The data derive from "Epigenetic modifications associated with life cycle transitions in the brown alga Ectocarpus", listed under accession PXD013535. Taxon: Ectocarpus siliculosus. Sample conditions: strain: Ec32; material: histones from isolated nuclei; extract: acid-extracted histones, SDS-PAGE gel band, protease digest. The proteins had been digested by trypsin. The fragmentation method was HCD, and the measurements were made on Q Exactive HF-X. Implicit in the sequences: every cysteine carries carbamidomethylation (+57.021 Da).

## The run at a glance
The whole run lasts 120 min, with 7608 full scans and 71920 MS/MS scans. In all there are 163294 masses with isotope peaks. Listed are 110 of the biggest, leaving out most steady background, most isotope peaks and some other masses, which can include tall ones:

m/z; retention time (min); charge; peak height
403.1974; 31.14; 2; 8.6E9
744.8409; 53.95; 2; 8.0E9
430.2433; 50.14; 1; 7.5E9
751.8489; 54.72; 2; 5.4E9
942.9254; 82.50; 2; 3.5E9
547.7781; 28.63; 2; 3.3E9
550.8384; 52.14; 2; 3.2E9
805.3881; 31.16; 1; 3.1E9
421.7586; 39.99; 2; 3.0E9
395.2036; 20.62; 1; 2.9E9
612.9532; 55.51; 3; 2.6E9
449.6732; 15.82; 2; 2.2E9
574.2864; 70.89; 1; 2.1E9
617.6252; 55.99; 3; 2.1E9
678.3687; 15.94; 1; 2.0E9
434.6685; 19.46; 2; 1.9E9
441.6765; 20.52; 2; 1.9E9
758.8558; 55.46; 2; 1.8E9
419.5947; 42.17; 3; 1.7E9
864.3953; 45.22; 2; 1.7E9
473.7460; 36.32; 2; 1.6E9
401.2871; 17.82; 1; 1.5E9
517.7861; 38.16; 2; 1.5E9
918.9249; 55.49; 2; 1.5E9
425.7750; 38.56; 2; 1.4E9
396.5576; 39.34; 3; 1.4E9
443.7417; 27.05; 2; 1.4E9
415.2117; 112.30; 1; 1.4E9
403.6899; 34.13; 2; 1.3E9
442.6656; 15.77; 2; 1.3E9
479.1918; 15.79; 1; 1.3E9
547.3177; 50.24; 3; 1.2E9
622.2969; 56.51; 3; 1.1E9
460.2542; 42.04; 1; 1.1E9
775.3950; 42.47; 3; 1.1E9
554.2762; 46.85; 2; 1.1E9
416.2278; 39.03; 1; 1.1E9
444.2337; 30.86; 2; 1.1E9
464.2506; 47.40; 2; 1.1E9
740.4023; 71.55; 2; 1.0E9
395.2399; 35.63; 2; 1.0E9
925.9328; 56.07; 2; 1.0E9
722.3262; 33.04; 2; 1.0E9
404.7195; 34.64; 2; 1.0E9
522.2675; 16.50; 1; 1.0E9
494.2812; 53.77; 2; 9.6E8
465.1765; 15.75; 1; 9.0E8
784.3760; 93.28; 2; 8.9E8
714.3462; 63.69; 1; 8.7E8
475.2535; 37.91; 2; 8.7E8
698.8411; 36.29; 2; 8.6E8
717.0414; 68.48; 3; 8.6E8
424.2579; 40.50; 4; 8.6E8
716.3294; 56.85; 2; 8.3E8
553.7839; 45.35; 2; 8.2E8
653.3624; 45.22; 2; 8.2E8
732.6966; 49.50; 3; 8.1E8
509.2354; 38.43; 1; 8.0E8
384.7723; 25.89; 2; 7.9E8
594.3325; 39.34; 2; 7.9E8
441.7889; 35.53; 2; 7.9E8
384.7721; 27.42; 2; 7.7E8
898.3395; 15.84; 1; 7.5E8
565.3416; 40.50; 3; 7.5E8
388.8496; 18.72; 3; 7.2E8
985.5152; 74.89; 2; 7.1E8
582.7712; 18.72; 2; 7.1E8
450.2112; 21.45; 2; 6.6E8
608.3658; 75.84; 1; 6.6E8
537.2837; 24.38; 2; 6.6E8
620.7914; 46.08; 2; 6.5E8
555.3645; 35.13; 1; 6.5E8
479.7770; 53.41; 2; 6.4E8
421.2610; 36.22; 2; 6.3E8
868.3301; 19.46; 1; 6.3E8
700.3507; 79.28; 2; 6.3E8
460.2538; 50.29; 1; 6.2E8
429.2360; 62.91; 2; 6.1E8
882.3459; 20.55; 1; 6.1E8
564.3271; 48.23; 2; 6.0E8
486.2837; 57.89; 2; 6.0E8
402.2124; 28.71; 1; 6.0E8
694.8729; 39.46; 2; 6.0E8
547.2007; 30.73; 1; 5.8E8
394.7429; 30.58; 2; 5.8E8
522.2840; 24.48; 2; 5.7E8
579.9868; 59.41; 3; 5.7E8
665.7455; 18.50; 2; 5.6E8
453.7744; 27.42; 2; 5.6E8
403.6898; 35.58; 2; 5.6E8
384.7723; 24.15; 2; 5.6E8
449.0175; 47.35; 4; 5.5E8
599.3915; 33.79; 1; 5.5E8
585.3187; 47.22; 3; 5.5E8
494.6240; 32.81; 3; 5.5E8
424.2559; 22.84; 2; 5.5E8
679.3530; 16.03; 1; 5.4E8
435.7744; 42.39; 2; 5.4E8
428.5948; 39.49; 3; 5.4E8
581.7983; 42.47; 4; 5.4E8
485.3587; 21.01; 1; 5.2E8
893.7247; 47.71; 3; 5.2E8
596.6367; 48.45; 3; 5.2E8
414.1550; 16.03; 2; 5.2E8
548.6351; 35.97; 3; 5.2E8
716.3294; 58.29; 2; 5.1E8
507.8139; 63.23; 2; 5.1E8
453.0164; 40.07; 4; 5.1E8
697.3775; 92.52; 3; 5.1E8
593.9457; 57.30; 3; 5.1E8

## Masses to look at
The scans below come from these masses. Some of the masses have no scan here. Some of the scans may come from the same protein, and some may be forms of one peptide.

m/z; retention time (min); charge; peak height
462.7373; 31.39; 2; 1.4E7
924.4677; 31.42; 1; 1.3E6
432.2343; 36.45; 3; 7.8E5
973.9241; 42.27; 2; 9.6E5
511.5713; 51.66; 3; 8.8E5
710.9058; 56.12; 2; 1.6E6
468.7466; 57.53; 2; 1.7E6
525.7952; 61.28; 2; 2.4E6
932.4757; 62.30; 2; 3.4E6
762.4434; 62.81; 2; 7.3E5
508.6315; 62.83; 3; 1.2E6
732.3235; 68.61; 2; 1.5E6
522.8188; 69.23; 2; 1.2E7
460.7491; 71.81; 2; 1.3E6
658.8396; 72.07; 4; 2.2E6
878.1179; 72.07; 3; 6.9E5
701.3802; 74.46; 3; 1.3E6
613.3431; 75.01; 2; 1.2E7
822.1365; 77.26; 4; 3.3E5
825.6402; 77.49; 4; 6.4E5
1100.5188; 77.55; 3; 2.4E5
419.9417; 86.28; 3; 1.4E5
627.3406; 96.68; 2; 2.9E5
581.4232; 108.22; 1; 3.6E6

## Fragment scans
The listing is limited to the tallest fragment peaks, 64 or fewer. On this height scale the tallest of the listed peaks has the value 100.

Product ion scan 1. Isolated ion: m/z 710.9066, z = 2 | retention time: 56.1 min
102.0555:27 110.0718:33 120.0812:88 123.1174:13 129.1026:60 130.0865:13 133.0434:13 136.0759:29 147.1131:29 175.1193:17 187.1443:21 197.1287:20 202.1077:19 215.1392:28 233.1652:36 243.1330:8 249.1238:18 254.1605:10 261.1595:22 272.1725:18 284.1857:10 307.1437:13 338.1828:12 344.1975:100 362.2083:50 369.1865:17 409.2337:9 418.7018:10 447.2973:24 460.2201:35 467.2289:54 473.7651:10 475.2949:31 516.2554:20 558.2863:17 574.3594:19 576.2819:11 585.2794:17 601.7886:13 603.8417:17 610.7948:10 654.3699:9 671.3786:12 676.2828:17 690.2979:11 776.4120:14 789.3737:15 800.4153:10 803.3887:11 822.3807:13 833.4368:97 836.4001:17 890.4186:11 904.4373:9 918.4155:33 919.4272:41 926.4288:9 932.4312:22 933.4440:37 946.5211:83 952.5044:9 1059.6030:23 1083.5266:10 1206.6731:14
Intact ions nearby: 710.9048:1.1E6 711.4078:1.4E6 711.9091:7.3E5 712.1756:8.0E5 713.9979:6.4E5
Best hit: LTFIIGSDGKIEK (near certain)
Marked peaks: {"Imm-E": 102.06, "Imm-F": 120.08, "y1-H2O+": 129.10, "y1-NH3+": 130.09, "y1+": 147.11, "a2+": 187.14, "b2-H2O+": 197.13, "b2+": 215.14, "internal FI-CO": 233.17, "internal IE": 243.13, "internal TF": 249.12, "internal FI": 261.16, "b3-H2O+": 344.20, "b3+": 362.21, "a4+": 447.30, "y9++": 473.77, "b4+": 475.29, "y5+": 574.36, "y11++": 603.84, "y12++": 654.37, "y6-H2O+": 671.38, "y7+": 776.41, "y8+": 833.44, "y9+": 946.52, "y10+": 1059.60, "y11+": 1206.67}

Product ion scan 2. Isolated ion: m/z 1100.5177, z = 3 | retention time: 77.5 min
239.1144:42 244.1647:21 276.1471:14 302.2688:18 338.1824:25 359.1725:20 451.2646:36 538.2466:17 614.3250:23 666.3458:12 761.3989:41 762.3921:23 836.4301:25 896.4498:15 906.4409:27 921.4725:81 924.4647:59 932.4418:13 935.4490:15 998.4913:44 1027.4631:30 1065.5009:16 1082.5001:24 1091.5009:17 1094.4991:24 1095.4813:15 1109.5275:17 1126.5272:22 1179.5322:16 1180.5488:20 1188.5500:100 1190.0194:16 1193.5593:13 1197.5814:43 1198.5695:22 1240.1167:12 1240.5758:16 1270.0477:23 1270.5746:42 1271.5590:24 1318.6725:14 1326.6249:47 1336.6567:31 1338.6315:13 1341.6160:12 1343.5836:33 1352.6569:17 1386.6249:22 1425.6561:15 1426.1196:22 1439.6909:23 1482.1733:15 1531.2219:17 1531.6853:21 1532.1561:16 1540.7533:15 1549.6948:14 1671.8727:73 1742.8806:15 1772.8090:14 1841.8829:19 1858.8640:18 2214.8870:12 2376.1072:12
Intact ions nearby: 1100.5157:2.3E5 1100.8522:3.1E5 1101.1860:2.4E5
Best hit: HTVLYFYPGDFTSGCTIE[Methyl]AQGFQKDFEK (toss-up); or HTVLYFYPGD[Methyl]FTSGCTIEAQGFQKDFEK (long shot)
Localization is not certain.
Marked peaks (top candidate): {"b2+": 239.11, "b3+": 338.18, "b4+": 451.26, "y4+": 538.25, "b5+": 614.33, "y5+": 666.35, "b6+": 761.40, "b7-H2O+": 906.44, "b7+": 924.46, "y8+": 998.49, "p-H2O+++": 1094.50, "y9-NH3+": 1109.53, "y21-H2O++": 1179.53, "y10-NH3+": 1180.55, "y21++": 1188.55, "b10+": 1193.56, "y10+": 1197.58, "y23++": 1343.58, "y26++": 1531.22, "y16+": 1858.86, "y21+": 2376.11}

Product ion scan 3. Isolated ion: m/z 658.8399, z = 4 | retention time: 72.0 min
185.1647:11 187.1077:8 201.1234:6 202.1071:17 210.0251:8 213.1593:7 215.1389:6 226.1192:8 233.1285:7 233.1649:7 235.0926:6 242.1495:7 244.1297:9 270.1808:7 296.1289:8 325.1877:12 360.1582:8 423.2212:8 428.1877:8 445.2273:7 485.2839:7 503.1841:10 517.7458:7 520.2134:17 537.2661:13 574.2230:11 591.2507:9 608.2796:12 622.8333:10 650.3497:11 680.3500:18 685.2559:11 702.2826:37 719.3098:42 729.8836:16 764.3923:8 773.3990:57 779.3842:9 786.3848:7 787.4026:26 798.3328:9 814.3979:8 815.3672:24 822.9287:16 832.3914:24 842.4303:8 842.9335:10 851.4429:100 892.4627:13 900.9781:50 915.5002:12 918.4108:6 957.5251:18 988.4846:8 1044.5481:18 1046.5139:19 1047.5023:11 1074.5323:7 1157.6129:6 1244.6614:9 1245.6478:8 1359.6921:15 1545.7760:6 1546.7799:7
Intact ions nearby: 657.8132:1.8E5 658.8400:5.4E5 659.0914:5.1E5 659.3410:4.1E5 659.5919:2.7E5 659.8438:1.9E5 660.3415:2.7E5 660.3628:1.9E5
Best hit: YGANNAQIVGVSVDSIEKHLNFEK (near certain)
Marked peaks: {"internal IV-CO": 185.16, "internal VS": 187.11, "internal SI": 201.12, "internal IV": 213.16, "internal GVS-H2O": 226.12, "internal QI": 242.15, "internal GVS": 244.13, "internal IVG": 270.18, "y3+": 423.22, "internal NNAQ": 428.19, "b5-NH3+": 503.18, "b5+": 520.21, "y4+": 537.27, "b6-NH3+": 574.22, "b6+": 591.25, "y10++": 622.83, "y5+": 650.35, "y11++": 680.35, "b7-NH3+": 702.28, "b7+": 719.31, "y12++": 729.88, "y13-H2O++": 764.39, "y13++": 773.40, "y6+": 787.40, "b8-NH3+": 815.37, "y14++": 822.93, "b8+": 832.39, "y15-H2O++": 842.43, "y15-NH3++": 842.93, "y15++": 851.44, "y16-NH3++": 892.46, "y16++": 900.98, "y7+": 915.50, "y17++": 957.53, "b10+": 988.48, "y8+": 1044.55, "y9+": 1157.61, "y10+": 1244.66, "y11+": 1359.69, "y13+": 1545.78, "y13+ isotope": 1546.78}

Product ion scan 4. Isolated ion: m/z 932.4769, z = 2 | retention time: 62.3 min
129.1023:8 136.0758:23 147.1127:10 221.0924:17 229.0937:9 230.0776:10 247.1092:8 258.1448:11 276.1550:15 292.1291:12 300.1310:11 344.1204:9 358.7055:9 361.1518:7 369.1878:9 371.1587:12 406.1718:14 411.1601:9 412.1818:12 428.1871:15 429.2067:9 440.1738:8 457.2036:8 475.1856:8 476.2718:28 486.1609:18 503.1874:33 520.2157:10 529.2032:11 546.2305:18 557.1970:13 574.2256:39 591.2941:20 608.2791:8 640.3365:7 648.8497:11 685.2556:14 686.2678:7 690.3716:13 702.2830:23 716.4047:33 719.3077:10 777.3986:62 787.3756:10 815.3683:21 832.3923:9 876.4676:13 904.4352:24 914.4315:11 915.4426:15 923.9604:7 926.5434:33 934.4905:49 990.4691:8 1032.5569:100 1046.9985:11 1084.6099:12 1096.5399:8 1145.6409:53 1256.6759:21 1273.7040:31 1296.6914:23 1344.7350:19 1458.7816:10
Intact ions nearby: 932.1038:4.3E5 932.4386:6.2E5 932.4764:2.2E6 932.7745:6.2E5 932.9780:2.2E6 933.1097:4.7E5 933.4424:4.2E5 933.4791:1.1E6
Compared with scan 3, this peptide measures about 768.39 Da lighter. The peaks in common include scan 3's b5+, b7+ and b8+. Moved by the same mass: scan 3's y7+ to 147.11 (y1+ here), y8+ to 276.16 (y2+ here), y10+ to 476.27 (y4+ here), y11+ to 591.29 (y5+ here), y13+ to 777.40 (y7+ here).
Best hit: YGANNAQIVGVSVDSIEK (near certain)
Marked peaks: {"y1-H2O+": 129.10, "Imm-Y": 136.08, "y1+": 147.11, "b2+": 221.09, "internal NN": 229.09, "y2-H2O+": 258.14, "y2+": 276.16, "b3+": 292.13, "internal ANN": 300.13, "b4+": 406.17, "internal NNAQ": 428.19, "y4+": 476.27, "b5-NH3+": 503.19, "b5+": 520.22, "b6-NH3+": 574.23, "y5+": 591.29, "y6+": 690.37, "b7-NH3+": 702.28, "b7+": 719.31, "y7+": 777.40, "b8-NH3+": 815.37, "b8+": 832.39, "y8+": 876.47, "b9-NH3+": 914.43, "p-NH3++": 923.96, "y10+": 1032.56, "y11+": 1145.64, "y12-NH3+": 1256.68, "y12+": 1273.70, "y13+": 1344.74, "y14+": 1458.78}

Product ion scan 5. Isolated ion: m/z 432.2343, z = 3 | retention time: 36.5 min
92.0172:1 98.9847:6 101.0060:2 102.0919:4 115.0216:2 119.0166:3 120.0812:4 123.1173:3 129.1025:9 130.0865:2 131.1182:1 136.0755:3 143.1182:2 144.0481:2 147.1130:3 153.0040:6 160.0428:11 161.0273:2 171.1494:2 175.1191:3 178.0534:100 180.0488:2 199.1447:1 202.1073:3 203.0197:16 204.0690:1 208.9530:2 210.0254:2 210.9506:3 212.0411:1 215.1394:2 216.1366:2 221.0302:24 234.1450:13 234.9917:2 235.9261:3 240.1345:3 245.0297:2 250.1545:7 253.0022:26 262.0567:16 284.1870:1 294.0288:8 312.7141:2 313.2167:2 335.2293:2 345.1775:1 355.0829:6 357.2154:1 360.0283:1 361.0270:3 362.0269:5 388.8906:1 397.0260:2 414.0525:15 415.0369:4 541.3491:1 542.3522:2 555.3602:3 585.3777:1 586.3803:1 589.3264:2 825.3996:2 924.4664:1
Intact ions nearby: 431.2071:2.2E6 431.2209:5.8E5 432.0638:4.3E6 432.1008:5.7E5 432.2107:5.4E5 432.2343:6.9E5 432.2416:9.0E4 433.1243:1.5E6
Best hit: IEKVFTDVESK (very likely)
Marked peaks: {"Imm-F": 120.08, "y1-H2O+": 129.10, "y1-NH3+": 130.09, "y1+": 147.11, "a2+": 215.14, "y2-H2O+": 216.14, "y2+": 234.15, "y3-H2O+": 345.18, "y7+": 825.40, "y8+": 924.47}

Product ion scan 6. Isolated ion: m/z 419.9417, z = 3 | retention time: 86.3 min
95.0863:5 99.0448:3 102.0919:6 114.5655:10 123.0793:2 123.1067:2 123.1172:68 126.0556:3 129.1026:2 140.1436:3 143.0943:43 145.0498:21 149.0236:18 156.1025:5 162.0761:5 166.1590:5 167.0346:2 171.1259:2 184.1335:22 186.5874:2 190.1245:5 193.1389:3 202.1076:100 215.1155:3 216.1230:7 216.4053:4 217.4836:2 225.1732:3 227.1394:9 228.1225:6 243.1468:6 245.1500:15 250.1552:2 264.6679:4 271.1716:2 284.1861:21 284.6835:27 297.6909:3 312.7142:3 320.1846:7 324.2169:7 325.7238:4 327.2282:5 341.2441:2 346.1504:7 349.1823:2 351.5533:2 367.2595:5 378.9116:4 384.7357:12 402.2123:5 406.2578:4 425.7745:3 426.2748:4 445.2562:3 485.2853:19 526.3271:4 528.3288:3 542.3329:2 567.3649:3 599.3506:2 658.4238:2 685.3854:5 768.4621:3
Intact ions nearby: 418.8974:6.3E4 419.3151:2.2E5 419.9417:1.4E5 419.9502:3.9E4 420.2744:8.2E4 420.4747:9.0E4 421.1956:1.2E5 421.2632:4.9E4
Best hit: no reliable match

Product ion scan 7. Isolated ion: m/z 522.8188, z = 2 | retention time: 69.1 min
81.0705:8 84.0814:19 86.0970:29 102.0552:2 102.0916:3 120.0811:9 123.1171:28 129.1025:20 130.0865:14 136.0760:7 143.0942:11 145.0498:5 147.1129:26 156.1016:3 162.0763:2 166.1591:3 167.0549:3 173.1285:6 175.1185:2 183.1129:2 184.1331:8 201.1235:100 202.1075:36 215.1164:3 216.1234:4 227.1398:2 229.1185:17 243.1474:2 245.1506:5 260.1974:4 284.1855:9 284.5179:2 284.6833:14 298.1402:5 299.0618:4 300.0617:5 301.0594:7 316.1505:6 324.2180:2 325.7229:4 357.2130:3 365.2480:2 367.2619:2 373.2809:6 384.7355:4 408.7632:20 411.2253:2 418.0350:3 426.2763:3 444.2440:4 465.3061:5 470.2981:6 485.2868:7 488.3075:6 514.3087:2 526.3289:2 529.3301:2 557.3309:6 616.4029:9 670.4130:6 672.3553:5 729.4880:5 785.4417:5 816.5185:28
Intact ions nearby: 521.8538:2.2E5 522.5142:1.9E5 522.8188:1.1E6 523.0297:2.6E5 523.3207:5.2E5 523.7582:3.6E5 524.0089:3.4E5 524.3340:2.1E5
Best hit: DISLKDLLK (near certain)
Marked peaks: {"Imm-K-NH3": 84.08, "Imm-L/I": 86.10, "y1-H2O+": 129.10, "y1-NH3+": 130.09, "y1+": 147.11, "a2+": 201.12, "b2+": 229.12, "y2+": 260.20, "b3-H2O+": 298.14, "b3+": 316.15, "internal LKD": 357.21, "y6++": 365.25, "y3+": 373.28, "y7++": 408.76, "b4-H2O+": 411.23, "internal SLKD": 444.24, "y8++": 465.31, "y4-H2O+": 470.30, "y4+": 488.31, "p-NH3++": 514.31, "b5+": 557.33, "y5+": 616.40, "b6+": 672.36, "y6+": 729.49, "b7+": 785.44, "y7+": 816.52}

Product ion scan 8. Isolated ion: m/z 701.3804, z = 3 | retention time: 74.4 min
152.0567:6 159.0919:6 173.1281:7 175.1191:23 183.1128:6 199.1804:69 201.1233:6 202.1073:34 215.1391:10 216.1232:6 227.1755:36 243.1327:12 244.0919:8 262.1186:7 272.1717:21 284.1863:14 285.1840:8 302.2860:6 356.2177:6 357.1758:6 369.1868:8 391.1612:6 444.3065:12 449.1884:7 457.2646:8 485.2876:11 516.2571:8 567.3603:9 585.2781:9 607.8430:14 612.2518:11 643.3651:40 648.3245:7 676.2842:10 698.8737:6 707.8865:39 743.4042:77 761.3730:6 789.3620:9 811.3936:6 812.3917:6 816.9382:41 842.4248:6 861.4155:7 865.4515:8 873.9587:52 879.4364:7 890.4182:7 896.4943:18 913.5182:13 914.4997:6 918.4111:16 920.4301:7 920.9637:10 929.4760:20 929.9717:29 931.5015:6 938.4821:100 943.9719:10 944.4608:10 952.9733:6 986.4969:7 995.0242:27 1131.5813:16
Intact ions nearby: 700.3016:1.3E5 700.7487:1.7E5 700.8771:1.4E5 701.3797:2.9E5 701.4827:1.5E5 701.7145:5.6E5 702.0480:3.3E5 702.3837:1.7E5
Best hit: ILENFAEATSLPLGSDLRR (near certain)
Marked peaks: {"internal SL-CO": 173.13, "y1+": 175.12, "internal SL-H2O": 183.11, "a2+": 199.18, "internal SL": 201.12, "internal LE-CO": 215.14, "b2+": 227.18, "internal LE": 243.13, "internal EN": 244.09, "internal NF": 262.12, "b3+": 356.22, "internal LEN": 357.18, "internal ENF": 391.16, "y3+": 444.31, "y8++": 457.26, "y11++": 607.84, "y12++": 643.37, "y13++": 707.89, "y14++": 743.40, "y15++": 816.94, "y16-NH3++": 865.45, "y16++": 873.96, "y8-NH3+": 896.49, "y8+": 913.52, "y17-H2O++": 929.48, "y17-NH3++": 929.97, "y17++": 938.48, "y18++": 995.02}

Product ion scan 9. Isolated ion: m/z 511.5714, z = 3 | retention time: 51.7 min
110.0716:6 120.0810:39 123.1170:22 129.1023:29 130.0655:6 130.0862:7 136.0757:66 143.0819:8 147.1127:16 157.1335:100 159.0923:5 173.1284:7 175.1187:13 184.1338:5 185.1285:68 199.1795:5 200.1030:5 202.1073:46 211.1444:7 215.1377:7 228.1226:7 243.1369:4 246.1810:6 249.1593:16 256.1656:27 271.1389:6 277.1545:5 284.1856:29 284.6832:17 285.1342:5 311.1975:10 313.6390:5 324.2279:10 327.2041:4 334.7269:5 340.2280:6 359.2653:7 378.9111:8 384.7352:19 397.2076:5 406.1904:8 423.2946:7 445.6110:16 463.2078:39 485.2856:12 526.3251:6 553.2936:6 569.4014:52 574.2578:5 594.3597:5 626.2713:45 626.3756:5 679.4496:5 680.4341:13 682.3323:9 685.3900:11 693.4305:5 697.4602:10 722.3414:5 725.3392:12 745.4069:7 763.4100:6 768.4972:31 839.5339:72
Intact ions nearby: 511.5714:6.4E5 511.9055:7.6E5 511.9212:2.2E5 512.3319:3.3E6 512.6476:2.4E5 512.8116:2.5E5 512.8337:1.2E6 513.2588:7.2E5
Best hit: no confident match
Seems to contain ions of: ALAAQPLLVK, charge 2, m/z 512.33; its peaks: y1+ 147.11, b2+ 185.13, y2+ 246.18, b3+ 256.17, b4+ 327.20, y3+ 359.27, y5+ 569.40, y6+ 697.46, y7+ 768.50, y8+ 839.53

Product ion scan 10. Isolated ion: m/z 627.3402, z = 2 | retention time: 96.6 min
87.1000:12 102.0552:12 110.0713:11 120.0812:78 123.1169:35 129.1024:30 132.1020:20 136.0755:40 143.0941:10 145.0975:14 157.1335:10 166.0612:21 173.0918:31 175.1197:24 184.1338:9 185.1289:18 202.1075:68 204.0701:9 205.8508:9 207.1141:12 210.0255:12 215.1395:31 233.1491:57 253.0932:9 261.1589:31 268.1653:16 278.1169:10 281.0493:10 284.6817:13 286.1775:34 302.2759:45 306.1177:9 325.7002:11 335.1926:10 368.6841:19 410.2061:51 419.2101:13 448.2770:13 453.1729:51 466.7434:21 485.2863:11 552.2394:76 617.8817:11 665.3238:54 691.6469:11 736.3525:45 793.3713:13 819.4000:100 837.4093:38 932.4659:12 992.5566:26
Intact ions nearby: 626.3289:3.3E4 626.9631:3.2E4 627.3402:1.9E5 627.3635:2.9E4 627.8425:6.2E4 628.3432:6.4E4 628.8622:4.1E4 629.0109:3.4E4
Best hit: [Formyl]-HSAEVLATLATL (very likely)
Marked peaks: {"Imm-E": 102.06, "Imm-H": 110.07, "y1+": 132.10, "internal AT-CO": 145.10, "internal LA-CO": 157.13, "b1+": 166.06, "internal AT": 173.09, "internal LA": 185.13, "y2-H2O+": 215.14, "y2+": 233.15, "b2+": 253.09, "y3-H2O+": 286.18, "b3-H2O+": 306.12, "b7++": 368.68, "b8-H2O++": 410.21, "b8++": 419.21, "b4+": 453.17, "b9-H2O++": 466.74, "b5+": 552.24, "b6+": 665.32, "b8-H2O+": 819.40, "b8+": 837.41}

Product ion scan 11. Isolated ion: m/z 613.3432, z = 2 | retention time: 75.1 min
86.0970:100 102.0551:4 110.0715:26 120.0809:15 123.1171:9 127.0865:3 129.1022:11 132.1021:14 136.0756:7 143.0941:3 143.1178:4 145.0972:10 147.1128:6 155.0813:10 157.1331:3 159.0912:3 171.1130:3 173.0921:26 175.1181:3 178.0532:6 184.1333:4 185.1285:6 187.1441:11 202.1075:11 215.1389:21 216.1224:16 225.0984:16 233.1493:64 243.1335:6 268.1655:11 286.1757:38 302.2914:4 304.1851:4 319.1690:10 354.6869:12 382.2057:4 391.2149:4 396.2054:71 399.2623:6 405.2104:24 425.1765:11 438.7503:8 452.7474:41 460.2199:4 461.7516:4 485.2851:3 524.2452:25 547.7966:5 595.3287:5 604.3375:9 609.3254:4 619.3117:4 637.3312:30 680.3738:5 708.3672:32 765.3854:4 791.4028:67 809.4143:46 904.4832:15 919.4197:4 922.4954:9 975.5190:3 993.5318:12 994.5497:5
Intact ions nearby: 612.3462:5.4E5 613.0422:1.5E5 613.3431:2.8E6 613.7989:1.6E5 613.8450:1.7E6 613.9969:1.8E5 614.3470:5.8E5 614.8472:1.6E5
Relative to scan 10, the neutral mass is about 27.99 Da lighter. The peaks in common include that scan's y1+ and y2+. Shifted by that mass, divided by the ion's charge: scan 10's b2+ to 225.10, b4+ to 425.18, b5+ to 524.25, b6+ to 637.33, b7++ to 354.69.
Best hit: HSAEVLATLATL (near certain)
Marked peaks: {"Imm-L/I": 86.10, "Imm-E": 102.06, "Imm-H": 110.07, "y1+": 132.10, "internal AT-CO": 145.10, "internal AT-H2O": 155.08, "internal LA-CO": 157.13, "internal AT": 173.09, "internal LA": 185.13, "y2-H2O+": 215.14, "b2+": 225.10, "y2+": 233.15, "y3-H2O+": 286.18, "y3+": 304.19, "b6++": 319.17, "b7++": 354.69, "b8-H2O++": 396.21, "y4-H2O+": 399.26, "b8++": 405.21, "b4+": 425.18, "b9-H2O++": 452.75, "b9++": 461.75, "b5+": 524.25, "b11++": 547.80, "p-H2O++": 604.34, "b6-H2O+": 619.31, "b6+": 637.33, "a7+": 680.37, "b7+": 708.37, "b8-H2O+": 791.40, "b8+": 809.41, "b9-H2O+": 904.48, "b9+": 922.50, "b10-H2O+": 975.52, "b10+": 993.53}

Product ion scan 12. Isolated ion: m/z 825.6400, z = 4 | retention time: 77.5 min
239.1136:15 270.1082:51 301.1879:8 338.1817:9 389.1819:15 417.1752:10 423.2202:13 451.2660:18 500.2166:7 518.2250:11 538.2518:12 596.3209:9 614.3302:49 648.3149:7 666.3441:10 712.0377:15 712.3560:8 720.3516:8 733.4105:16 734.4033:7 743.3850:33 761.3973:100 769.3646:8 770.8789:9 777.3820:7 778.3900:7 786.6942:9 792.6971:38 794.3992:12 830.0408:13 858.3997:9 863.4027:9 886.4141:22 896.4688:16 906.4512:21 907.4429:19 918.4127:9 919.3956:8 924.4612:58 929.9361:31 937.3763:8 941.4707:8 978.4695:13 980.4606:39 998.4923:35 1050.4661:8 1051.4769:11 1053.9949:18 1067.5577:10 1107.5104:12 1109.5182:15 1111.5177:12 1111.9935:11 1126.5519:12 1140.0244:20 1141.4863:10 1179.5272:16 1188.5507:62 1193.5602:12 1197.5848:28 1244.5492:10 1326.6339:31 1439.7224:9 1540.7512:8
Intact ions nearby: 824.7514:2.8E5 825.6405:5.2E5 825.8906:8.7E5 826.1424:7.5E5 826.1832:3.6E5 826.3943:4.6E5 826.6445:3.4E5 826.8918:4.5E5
Best hit: HTVLYFYPGDFTSGCTIE[Methyl]AQGFQKDFEK (near certain)
Marked peaks: {"b2+": 239.11, "internal PGD": 270.11, "b3+": 338.18, "internal PGDF": 417.18, "y3+": 423.22, "b4+": 451.27, "internal CTIE[Methyl]": 518.23, "y4+": 538.25, "b5-H2O+": 596.32, "b5+": 614.33, "y5+": 666.34, "b6-H2O+": 743.39, "b6+": 761.40, "y6-NH3+": 777.38, "y21+++": 792.70, "y6+": 794.40, "y15++": 886.41, "a7+": 896.47, "b7-H2O+": 906.45, "b7+": 924.46, "y16++": 929.94, "y7+": 941.47, "y8+": 998.49, "y18++": 1053.99, "y9-NH3+": 1109.52, "y9+": 1126.55, "y20++": 1140.02, "y21-H2O++": 1179.53, "y21++": 1188.55, "b10+": 1193.56, "y10+": 1197.58}

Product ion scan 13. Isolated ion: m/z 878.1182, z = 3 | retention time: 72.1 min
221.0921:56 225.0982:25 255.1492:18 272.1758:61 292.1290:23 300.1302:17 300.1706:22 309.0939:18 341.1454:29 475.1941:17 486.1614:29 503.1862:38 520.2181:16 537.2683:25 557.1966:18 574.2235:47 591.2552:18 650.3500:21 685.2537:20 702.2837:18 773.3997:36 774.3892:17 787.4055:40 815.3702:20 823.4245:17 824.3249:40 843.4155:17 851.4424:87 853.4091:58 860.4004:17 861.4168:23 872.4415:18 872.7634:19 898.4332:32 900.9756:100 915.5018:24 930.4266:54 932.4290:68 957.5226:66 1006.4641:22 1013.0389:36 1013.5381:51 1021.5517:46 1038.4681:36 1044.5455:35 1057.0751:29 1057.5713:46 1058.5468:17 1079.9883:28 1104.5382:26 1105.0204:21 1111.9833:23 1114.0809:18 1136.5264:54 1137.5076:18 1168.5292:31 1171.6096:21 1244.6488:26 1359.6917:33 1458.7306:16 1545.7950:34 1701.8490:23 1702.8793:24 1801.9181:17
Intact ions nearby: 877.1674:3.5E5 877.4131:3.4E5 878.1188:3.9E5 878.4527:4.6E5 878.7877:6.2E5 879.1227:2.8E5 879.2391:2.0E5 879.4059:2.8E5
Same neutral mass as scan 3, in a different charge state and at about the same time. Shared peaks include that scan's y8+, y10+, y11+, y13+, y13++, y15++, y16++ and y17++.
Best hit: YGANNAQIVGVSVDSIEKHLNFEK (near certain)
Marked peaks: {"b2+": 221.09, "b3+": 292.13, "internal ANN": 300.13, "b5-NH3+": 503.19, "b5+": 520.22, "y4+": 537.27, "b6-NH3+": 574.22, "b6+": 591.26, "y5+": 650.35, "b7-NH3+": 702.28, "y13++": 773.40, "y6+": 787.41, "b8-NH3+": 815.37, "y15++": 851.44, "p-NH3+++": 872.44, "y16++": 900.98, "y7+": 915.50, "y17++": 957.52, "y18-NH3++": 1013.04, "y18-NH3++ isotope": 1013.54, "y18++": 1021.55, "y8+": 1044.55, "y19++": 1057.08, "y19++ isotope": 1057.57, "y20++": 1114.08, "y10+": 1244.65, "y11+": 1359.69, "y12+": 1458.73, "y13+": 1545.80, "y15+": 1701.85}

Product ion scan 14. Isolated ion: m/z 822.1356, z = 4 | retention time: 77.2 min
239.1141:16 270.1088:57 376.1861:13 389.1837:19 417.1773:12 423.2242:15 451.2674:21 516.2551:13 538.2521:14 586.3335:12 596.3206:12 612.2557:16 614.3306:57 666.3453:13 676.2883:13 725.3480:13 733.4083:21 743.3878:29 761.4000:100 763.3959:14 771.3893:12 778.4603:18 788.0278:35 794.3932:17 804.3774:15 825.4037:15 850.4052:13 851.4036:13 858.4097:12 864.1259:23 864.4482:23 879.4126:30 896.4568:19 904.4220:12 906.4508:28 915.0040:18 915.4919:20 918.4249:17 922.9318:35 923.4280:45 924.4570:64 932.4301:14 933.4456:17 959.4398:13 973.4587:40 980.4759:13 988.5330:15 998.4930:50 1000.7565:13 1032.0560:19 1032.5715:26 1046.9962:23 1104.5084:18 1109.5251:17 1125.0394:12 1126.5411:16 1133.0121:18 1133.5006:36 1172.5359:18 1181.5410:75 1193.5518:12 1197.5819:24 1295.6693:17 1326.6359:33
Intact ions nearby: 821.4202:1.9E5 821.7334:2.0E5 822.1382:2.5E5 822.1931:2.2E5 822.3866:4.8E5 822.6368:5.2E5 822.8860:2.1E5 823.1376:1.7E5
Against scan 12, the neutral mass is about 14.02 Da lighter. The peaks in common include scan 12's b10+, y3+, y4+, y5+, y6+, y8+, y9+ and y10+. Shifted by that mass, divided by the ion's charge: scan 12's y15++ to 879.41, y16++ to 922.93, y18++ to 1047.00, y20++ to 1133.01, y21++ to 1181.54.
Best hit: HTVLYFYPGDFTSGCTIEAQGFQKDFEK (near certain)
Marked peaks: {"b2+": 239.11, "internal PGD": 270.11, "y9+++": 376.19, "internal PGDF": 417.18, "y3+": 423.22, "b4+": 451.27, "y4+": 538.25, "a5+": 586.33, "b5-H2O+": 596.32, "b5+": 614.33, "y5+": 666.35, "a6+": 733.41, "b6-H2O+": 743.39, "b6+": 761.40, "y21+++": 788.03, "y6+": 794.39, "y15++": 879.41, "b7-H2O+": 906.45, "y16++": 922.93, "y16++ isotope": 923.43, "b7+": 924.46, "y17++": 973.46, "y8-H2O+": 980.48, "y8+": 998.49, "y18++": 1047.00, "y19++": 1104.51, "y9-NH3+": 1109.53, "y9+": 1126.54, "y20++": 1133.01, "y21-H2O++": 1172.54, "y21++": 1181.54, "b10+": 1193.55, "y10+": 1197.58, "y11+": 1326.64}

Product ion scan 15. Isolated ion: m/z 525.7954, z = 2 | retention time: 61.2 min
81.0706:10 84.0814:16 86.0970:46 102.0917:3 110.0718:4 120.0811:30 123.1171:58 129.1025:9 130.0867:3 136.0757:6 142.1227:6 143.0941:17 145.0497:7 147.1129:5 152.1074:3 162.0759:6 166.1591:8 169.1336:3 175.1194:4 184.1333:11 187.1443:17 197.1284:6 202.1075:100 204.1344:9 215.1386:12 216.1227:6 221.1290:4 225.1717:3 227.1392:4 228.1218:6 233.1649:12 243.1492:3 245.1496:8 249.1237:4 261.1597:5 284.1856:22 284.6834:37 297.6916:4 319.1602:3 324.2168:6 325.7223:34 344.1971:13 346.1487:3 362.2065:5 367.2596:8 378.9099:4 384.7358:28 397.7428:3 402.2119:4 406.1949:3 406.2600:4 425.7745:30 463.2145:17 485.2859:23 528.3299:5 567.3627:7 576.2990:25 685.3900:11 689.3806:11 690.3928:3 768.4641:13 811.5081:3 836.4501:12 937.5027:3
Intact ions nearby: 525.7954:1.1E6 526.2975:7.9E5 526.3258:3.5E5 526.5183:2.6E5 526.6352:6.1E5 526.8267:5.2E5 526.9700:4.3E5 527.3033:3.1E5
Against scan 1, the neutral mass is about 370.22 Da lighter. The peaks in common include scan 1's b2+, b3+ and y1+. Shifted by that mass: scan 1's y5+ to 204.13 (y2+ here), y7+ to 406.19 (y4+ here), y8+ to 463.21 (y5+ here), y9+ to 576.30 (y6+ here), y10+ to 689.38 (y7+ here).
Best hit: LTFIIGSDGK (near certain)
Marked peaks: {"Imm-K-NH3": 84.08, "Imm-L/I": 86.10, "Imm-F": 120.08, "y1-H2O+": 129.10, "y1-NH3+": 130.09, "y1+": 147.11, "a2+": 187.14, "b2-H2O+": 197.13, "y2+": 204.13, "b2+": 215.14, "y3+": 319.16, "b3-H2O+": 344.20, "b3+": 362.21, "y4+": 406.19, "y5+": 463.21, "y6+": 576.30, "y7+": 689.38, "y8+": 836.45, "y9+": 937.50}

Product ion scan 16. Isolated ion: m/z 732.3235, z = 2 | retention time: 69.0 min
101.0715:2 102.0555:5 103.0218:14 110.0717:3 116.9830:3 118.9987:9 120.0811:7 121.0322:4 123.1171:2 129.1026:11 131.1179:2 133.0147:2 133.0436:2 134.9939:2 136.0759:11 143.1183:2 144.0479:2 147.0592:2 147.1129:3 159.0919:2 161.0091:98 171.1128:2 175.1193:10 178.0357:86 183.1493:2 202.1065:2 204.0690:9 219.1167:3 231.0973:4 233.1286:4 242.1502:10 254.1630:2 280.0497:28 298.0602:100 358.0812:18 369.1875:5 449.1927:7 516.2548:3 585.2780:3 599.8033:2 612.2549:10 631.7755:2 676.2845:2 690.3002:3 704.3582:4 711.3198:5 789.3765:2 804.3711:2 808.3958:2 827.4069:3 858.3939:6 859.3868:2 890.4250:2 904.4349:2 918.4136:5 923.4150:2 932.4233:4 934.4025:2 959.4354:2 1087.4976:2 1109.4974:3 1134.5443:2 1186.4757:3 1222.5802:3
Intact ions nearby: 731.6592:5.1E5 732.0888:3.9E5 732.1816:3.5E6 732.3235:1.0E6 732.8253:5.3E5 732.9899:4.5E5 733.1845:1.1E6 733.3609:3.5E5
Best hit: no confident match

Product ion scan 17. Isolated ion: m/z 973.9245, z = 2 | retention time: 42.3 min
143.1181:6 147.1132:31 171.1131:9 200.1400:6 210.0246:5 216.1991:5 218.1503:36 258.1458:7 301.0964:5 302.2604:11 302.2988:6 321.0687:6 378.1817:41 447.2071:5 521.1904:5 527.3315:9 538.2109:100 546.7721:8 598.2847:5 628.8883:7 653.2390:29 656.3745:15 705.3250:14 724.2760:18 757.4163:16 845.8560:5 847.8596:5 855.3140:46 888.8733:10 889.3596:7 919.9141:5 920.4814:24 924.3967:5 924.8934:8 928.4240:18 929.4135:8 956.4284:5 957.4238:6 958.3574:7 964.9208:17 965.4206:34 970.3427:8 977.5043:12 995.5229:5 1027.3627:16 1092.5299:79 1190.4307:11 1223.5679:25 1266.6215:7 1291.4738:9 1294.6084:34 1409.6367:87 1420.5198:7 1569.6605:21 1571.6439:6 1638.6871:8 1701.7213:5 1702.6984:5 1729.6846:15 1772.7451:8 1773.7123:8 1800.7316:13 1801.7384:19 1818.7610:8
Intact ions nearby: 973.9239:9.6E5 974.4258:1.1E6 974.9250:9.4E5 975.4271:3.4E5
Best hit: not identified

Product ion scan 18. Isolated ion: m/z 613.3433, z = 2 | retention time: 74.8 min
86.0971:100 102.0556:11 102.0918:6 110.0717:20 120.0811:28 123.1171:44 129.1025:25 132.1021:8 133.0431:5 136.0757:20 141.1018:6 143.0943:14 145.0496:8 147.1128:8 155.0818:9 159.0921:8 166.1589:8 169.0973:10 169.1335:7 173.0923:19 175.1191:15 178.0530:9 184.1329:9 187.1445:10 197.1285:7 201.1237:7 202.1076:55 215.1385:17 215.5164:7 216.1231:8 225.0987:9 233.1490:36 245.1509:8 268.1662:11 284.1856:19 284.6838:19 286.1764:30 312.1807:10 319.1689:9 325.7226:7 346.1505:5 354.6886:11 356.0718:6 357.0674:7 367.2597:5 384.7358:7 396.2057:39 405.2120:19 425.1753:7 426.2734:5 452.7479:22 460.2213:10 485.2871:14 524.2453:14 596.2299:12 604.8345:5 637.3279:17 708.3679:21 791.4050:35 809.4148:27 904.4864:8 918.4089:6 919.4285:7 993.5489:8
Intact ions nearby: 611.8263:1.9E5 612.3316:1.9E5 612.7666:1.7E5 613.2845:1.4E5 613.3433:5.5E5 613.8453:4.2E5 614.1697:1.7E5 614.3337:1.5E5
Same precursor as scan 11 and at about the same time. The peaks in common include scan 11's b6++, b7+, b7++, b8+, b8++, b10+, y1+ and y2+.
Best hit: HSAEVLATLATL (near certain)
Marked peaks: {"Imm-L/I": 86.10, "Imm-E": 102.06, "Imm-H": 110.07, "y1+": 132.10, "internal AT-H2O": 155.08, "internal AT": 173.09, "y2-H2O+": 215.14, "b2+": 225.10, "y2+": 233.15, "y3-H2O+": 286.18, "b6++": 319.17, "b7++": 354.69, "b8-H2O++": 396.21, "b8++": 405.21, "b4+": 425.18, "b9-H2O++": 452.75, "b5+": 524.25, "p-NH3++": 604.83, "b6+": 637.33, "b7+": 708.37, "b8-H2O+": 791.41, "b8+": 809.41, "b9-H2O+": 904.49, "b10+": 993.55}

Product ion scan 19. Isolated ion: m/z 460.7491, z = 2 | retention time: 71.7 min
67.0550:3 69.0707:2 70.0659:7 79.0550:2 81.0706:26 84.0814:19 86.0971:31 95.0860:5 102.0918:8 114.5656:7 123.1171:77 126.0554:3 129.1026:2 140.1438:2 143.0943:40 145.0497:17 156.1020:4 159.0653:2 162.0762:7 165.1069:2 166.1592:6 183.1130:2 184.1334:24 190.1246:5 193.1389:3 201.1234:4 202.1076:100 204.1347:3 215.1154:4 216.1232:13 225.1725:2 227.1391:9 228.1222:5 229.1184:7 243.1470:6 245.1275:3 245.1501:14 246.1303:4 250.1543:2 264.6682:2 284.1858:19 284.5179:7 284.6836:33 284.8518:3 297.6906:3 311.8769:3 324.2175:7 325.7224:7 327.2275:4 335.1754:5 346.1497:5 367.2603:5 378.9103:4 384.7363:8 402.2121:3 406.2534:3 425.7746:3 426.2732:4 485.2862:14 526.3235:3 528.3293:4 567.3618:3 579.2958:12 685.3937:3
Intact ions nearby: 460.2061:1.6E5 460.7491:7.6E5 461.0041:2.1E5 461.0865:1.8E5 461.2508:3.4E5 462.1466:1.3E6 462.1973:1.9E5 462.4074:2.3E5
Best hit: LDIPFMGK (very likely)
Marked peaks: {"Imm-P": 70.07, "Imm-K-NH3": 84.08, "Imm-L/I": 86.10, "y1-H2O+": 129.10, "a2+": 201.12, "y2+": 204.13, "b2+": 229.12, "y3+": 335.18, "y5+": 579.30}

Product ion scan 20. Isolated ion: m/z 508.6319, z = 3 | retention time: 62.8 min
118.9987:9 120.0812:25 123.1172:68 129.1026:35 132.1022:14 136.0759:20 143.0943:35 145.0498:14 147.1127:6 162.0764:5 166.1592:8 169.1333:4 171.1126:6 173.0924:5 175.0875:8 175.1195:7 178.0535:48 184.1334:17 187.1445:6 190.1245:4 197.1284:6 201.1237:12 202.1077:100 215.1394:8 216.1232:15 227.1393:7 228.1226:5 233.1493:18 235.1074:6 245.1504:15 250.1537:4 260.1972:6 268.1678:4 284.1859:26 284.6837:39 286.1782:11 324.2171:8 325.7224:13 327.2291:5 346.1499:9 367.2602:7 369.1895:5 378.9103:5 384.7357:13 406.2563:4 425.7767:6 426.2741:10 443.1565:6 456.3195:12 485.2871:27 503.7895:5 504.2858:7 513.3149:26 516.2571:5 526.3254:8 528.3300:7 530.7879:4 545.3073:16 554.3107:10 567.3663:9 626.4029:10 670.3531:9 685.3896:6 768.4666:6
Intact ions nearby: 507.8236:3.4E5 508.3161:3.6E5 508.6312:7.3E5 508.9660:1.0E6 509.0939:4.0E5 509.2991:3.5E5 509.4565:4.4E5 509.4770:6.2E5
Relative to scan 18, the neutral mass is about 298.20 Da heavier. The peaks in common include scan 18's y1+ and y2+. Moved by the same mass, divided by the ion's charge: that scan's b7++ to 503.79 (b10++ here), b8++ to 554.31 (b11++ here).
Best hit: VAKHSAEVLATLATL (very likely)
Marked peaks: {"y1+": 132.10, "b2+": 171.11, "y2-H2O+": 215.14, "y2+": 233.15, "y3-H2O+": 286.18, "b10++": 503.79, "b11-H2O++": 545.31, "b11++": 554.31}

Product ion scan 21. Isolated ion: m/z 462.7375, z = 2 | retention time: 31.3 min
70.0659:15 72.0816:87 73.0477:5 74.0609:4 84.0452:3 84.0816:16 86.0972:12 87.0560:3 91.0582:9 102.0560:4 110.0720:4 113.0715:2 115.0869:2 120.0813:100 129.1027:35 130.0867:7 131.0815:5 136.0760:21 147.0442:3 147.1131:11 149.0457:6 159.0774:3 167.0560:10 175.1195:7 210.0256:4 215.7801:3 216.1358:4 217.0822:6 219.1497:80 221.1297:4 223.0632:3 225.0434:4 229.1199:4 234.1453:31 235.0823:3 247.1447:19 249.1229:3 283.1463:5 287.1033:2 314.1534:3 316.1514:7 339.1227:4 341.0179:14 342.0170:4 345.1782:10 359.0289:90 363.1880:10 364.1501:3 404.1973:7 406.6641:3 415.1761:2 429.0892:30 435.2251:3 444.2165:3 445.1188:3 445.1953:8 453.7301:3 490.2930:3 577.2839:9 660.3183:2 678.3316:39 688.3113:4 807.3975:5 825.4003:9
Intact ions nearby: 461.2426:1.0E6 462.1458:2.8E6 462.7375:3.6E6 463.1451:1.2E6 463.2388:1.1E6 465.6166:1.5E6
Against scan 5, this peptide measures about 370.22 Da lighter. Recurring here: scan 5's y1+, y2+ and y7+.
Best hit: VFTDVESK (near certain)
Marked peaks: {"Imm-V": 72.08, "Imm-T": 74.06, "Imm-E-H2O": 84.05, "Imm-K-NH3": 84.08, "Imm-E": 102.06, "Imm-F": 120.08, "y1-H2O+": 129.10, "y1-NH3+": 130.09, "y1+": 147.11, "y2-H2O+": 216.14, "internal TD": 217.08, "a2+": 219.15, "internal FT-CO": 221.13, "internal VE": 229.12, "y2+": 234.15, "b2+": 247.14, "internal FT": 249.12, "internal TDV": 316.15, "y3-H2O+": 345.18, "y3+": 363.19, "internal FTD": 364.15, "y7-H2O++": 404.20, "internal TDVE": 445.20, "p-H2O++": 453.73, "y5+": 577.28, "y6-H2O+": 660.32, "y6+": 678.33, "y7-H2O+": 807.40, "y7+": 825.40}

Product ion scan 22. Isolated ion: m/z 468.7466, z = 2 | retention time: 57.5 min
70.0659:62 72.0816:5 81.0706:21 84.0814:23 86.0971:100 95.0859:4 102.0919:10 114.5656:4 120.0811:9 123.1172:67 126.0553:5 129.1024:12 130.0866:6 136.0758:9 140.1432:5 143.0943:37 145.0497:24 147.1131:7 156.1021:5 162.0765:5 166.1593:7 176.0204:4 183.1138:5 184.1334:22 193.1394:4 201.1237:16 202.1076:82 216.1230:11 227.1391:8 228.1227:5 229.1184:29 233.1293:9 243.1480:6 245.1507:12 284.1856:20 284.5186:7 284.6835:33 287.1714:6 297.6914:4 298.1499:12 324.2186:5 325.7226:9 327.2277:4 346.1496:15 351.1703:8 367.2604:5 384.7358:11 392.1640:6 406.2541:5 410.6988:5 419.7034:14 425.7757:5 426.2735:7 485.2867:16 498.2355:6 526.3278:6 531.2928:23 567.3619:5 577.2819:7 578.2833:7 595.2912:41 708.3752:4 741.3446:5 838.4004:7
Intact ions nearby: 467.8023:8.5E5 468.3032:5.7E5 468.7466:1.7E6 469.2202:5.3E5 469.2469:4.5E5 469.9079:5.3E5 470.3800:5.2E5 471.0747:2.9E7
Relative to scan 19, this peptide measures about 16.00 Da heavier. The peaks in common include that scan's b2+. Moved by the same mass: that scan's y3+ to 351.17, y5+ to 595.29.
Best hit: LDIPFM[Oxidation]GK (near certain)
Marked peaks: {"Imm-P": 70.07, "Imm-K-NH3": 84.08, "Imm-L/I": 86.10, "Imm-F": 120.08, "y1-H2O+": 129.10, "y1-NH3+": 130.09, "y1+": 147.11, "a2+": 201.12, "b2+": 229.12, "y3-CH4SO+": 287.17, "y5++": 298.15, "y3+": 351.17, "internal PFM[Oxidation]": 392.16, "y4+": 498.24, "y5-CH4SO+": 531.29, "y5+": 595.29, "y6+": 708.38}

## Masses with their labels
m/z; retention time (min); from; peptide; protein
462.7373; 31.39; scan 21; VFTDVESK; thioredoxin-dependent peroxiredoxin (D8LFG4)
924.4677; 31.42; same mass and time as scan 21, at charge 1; VFTDVESK; thioredoxin-dependent peroxiredoxin (D8LFG4)
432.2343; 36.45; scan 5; IEKVFTDVESK; thioredoxin-dependent peroxiredoxin (D8LFG4)
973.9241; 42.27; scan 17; no label; -
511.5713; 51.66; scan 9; no label; -
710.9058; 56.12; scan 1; LTFIIGSDGKIEK; thioredoxin-dependent peroxiredoxin (D8LFG4)
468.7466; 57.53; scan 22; LDIPFM[Oxidation]GK; thioredoxin-dependent peroxiredoxin (D8LFG4)
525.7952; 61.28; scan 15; LTFIIGSDGK; thioredoxin-dependent peroxiredoxin (D8LFG4)
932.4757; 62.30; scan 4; YGANNAQIVGVSVDSIEK; thioredoxin-dependent peroxiredoxin (D8LFG4)
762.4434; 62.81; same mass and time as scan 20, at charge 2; VAKHSAEVLATLATL; thioredoxin-dependent peroxiredoxin (D8LFG4)
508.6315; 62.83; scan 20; VAKHSAEVLATLATL; thioredoxin-dependent peroxiredoxin (D8LFG4)
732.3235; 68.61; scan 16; no label; -
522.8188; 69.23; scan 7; DISLKDLLK; thioredoxin-dependent peroxiredoxin (D8LFG4)
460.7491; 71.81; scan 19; LDIPFMGK; thioredoxin-dependent peroxiredoxin (D8LFG4)
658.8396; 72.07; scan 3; YGANNAQIVGVSVDSIEKHLNFEK; thioredoxin-dependent peroxiredoxin (D8LFG4)
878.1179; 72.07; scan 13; YGANNAQIVGVSVDSIEKHLNFEK; thioredoxin-dependent peroxiredoxin (D8LFG4)
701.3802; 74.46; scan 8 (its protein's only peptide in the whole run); ILENFAEATSLPLGSDLRR; rps13 (rests on one peptide)
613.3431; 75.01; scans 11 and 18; HSAEVLATLATL; thioredoxin-dependent peroxiredoxin (D8LFG4)
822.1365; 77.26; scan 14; HTVLYFYPGDFTSGCTIEAQGFQKDFEK; thioredoxin-dependent peroxiredoxin (D8LFG4)
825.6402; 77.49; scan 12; HTVLYFYPGDFTSGCTIE[Methyl]AQGFQKDFEK; thioredoxin-dependent peroxiredoxin (D8LFG4)
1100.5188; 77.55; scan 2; HTVLYFYPGDFTSGCTIE[Methyl]AQGFQKDFEK (site uncertain); thioredoxin-dependent peroxiredoxin (D8LFG4)
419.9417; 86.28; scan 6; no label; -
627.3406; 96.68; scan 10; [Formyl]-HSAEVLATLATL; thioredoxin-dependent peroxiredoxin (D8LFG4)
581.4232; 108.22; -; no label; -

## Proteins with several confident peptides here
- Scans 1, 2, 3, 4, 5, 7, 10, 11, 12, 13, 14, 15, 18, 19, 20, 21 and 22: 11 peptides of thioredoxin-dependent peroxiredoxin (Esi_0015_0018, D8LFG4). These scans cover residues 84-92, 96-147, 171-178 and 183-218 of its 218 residues.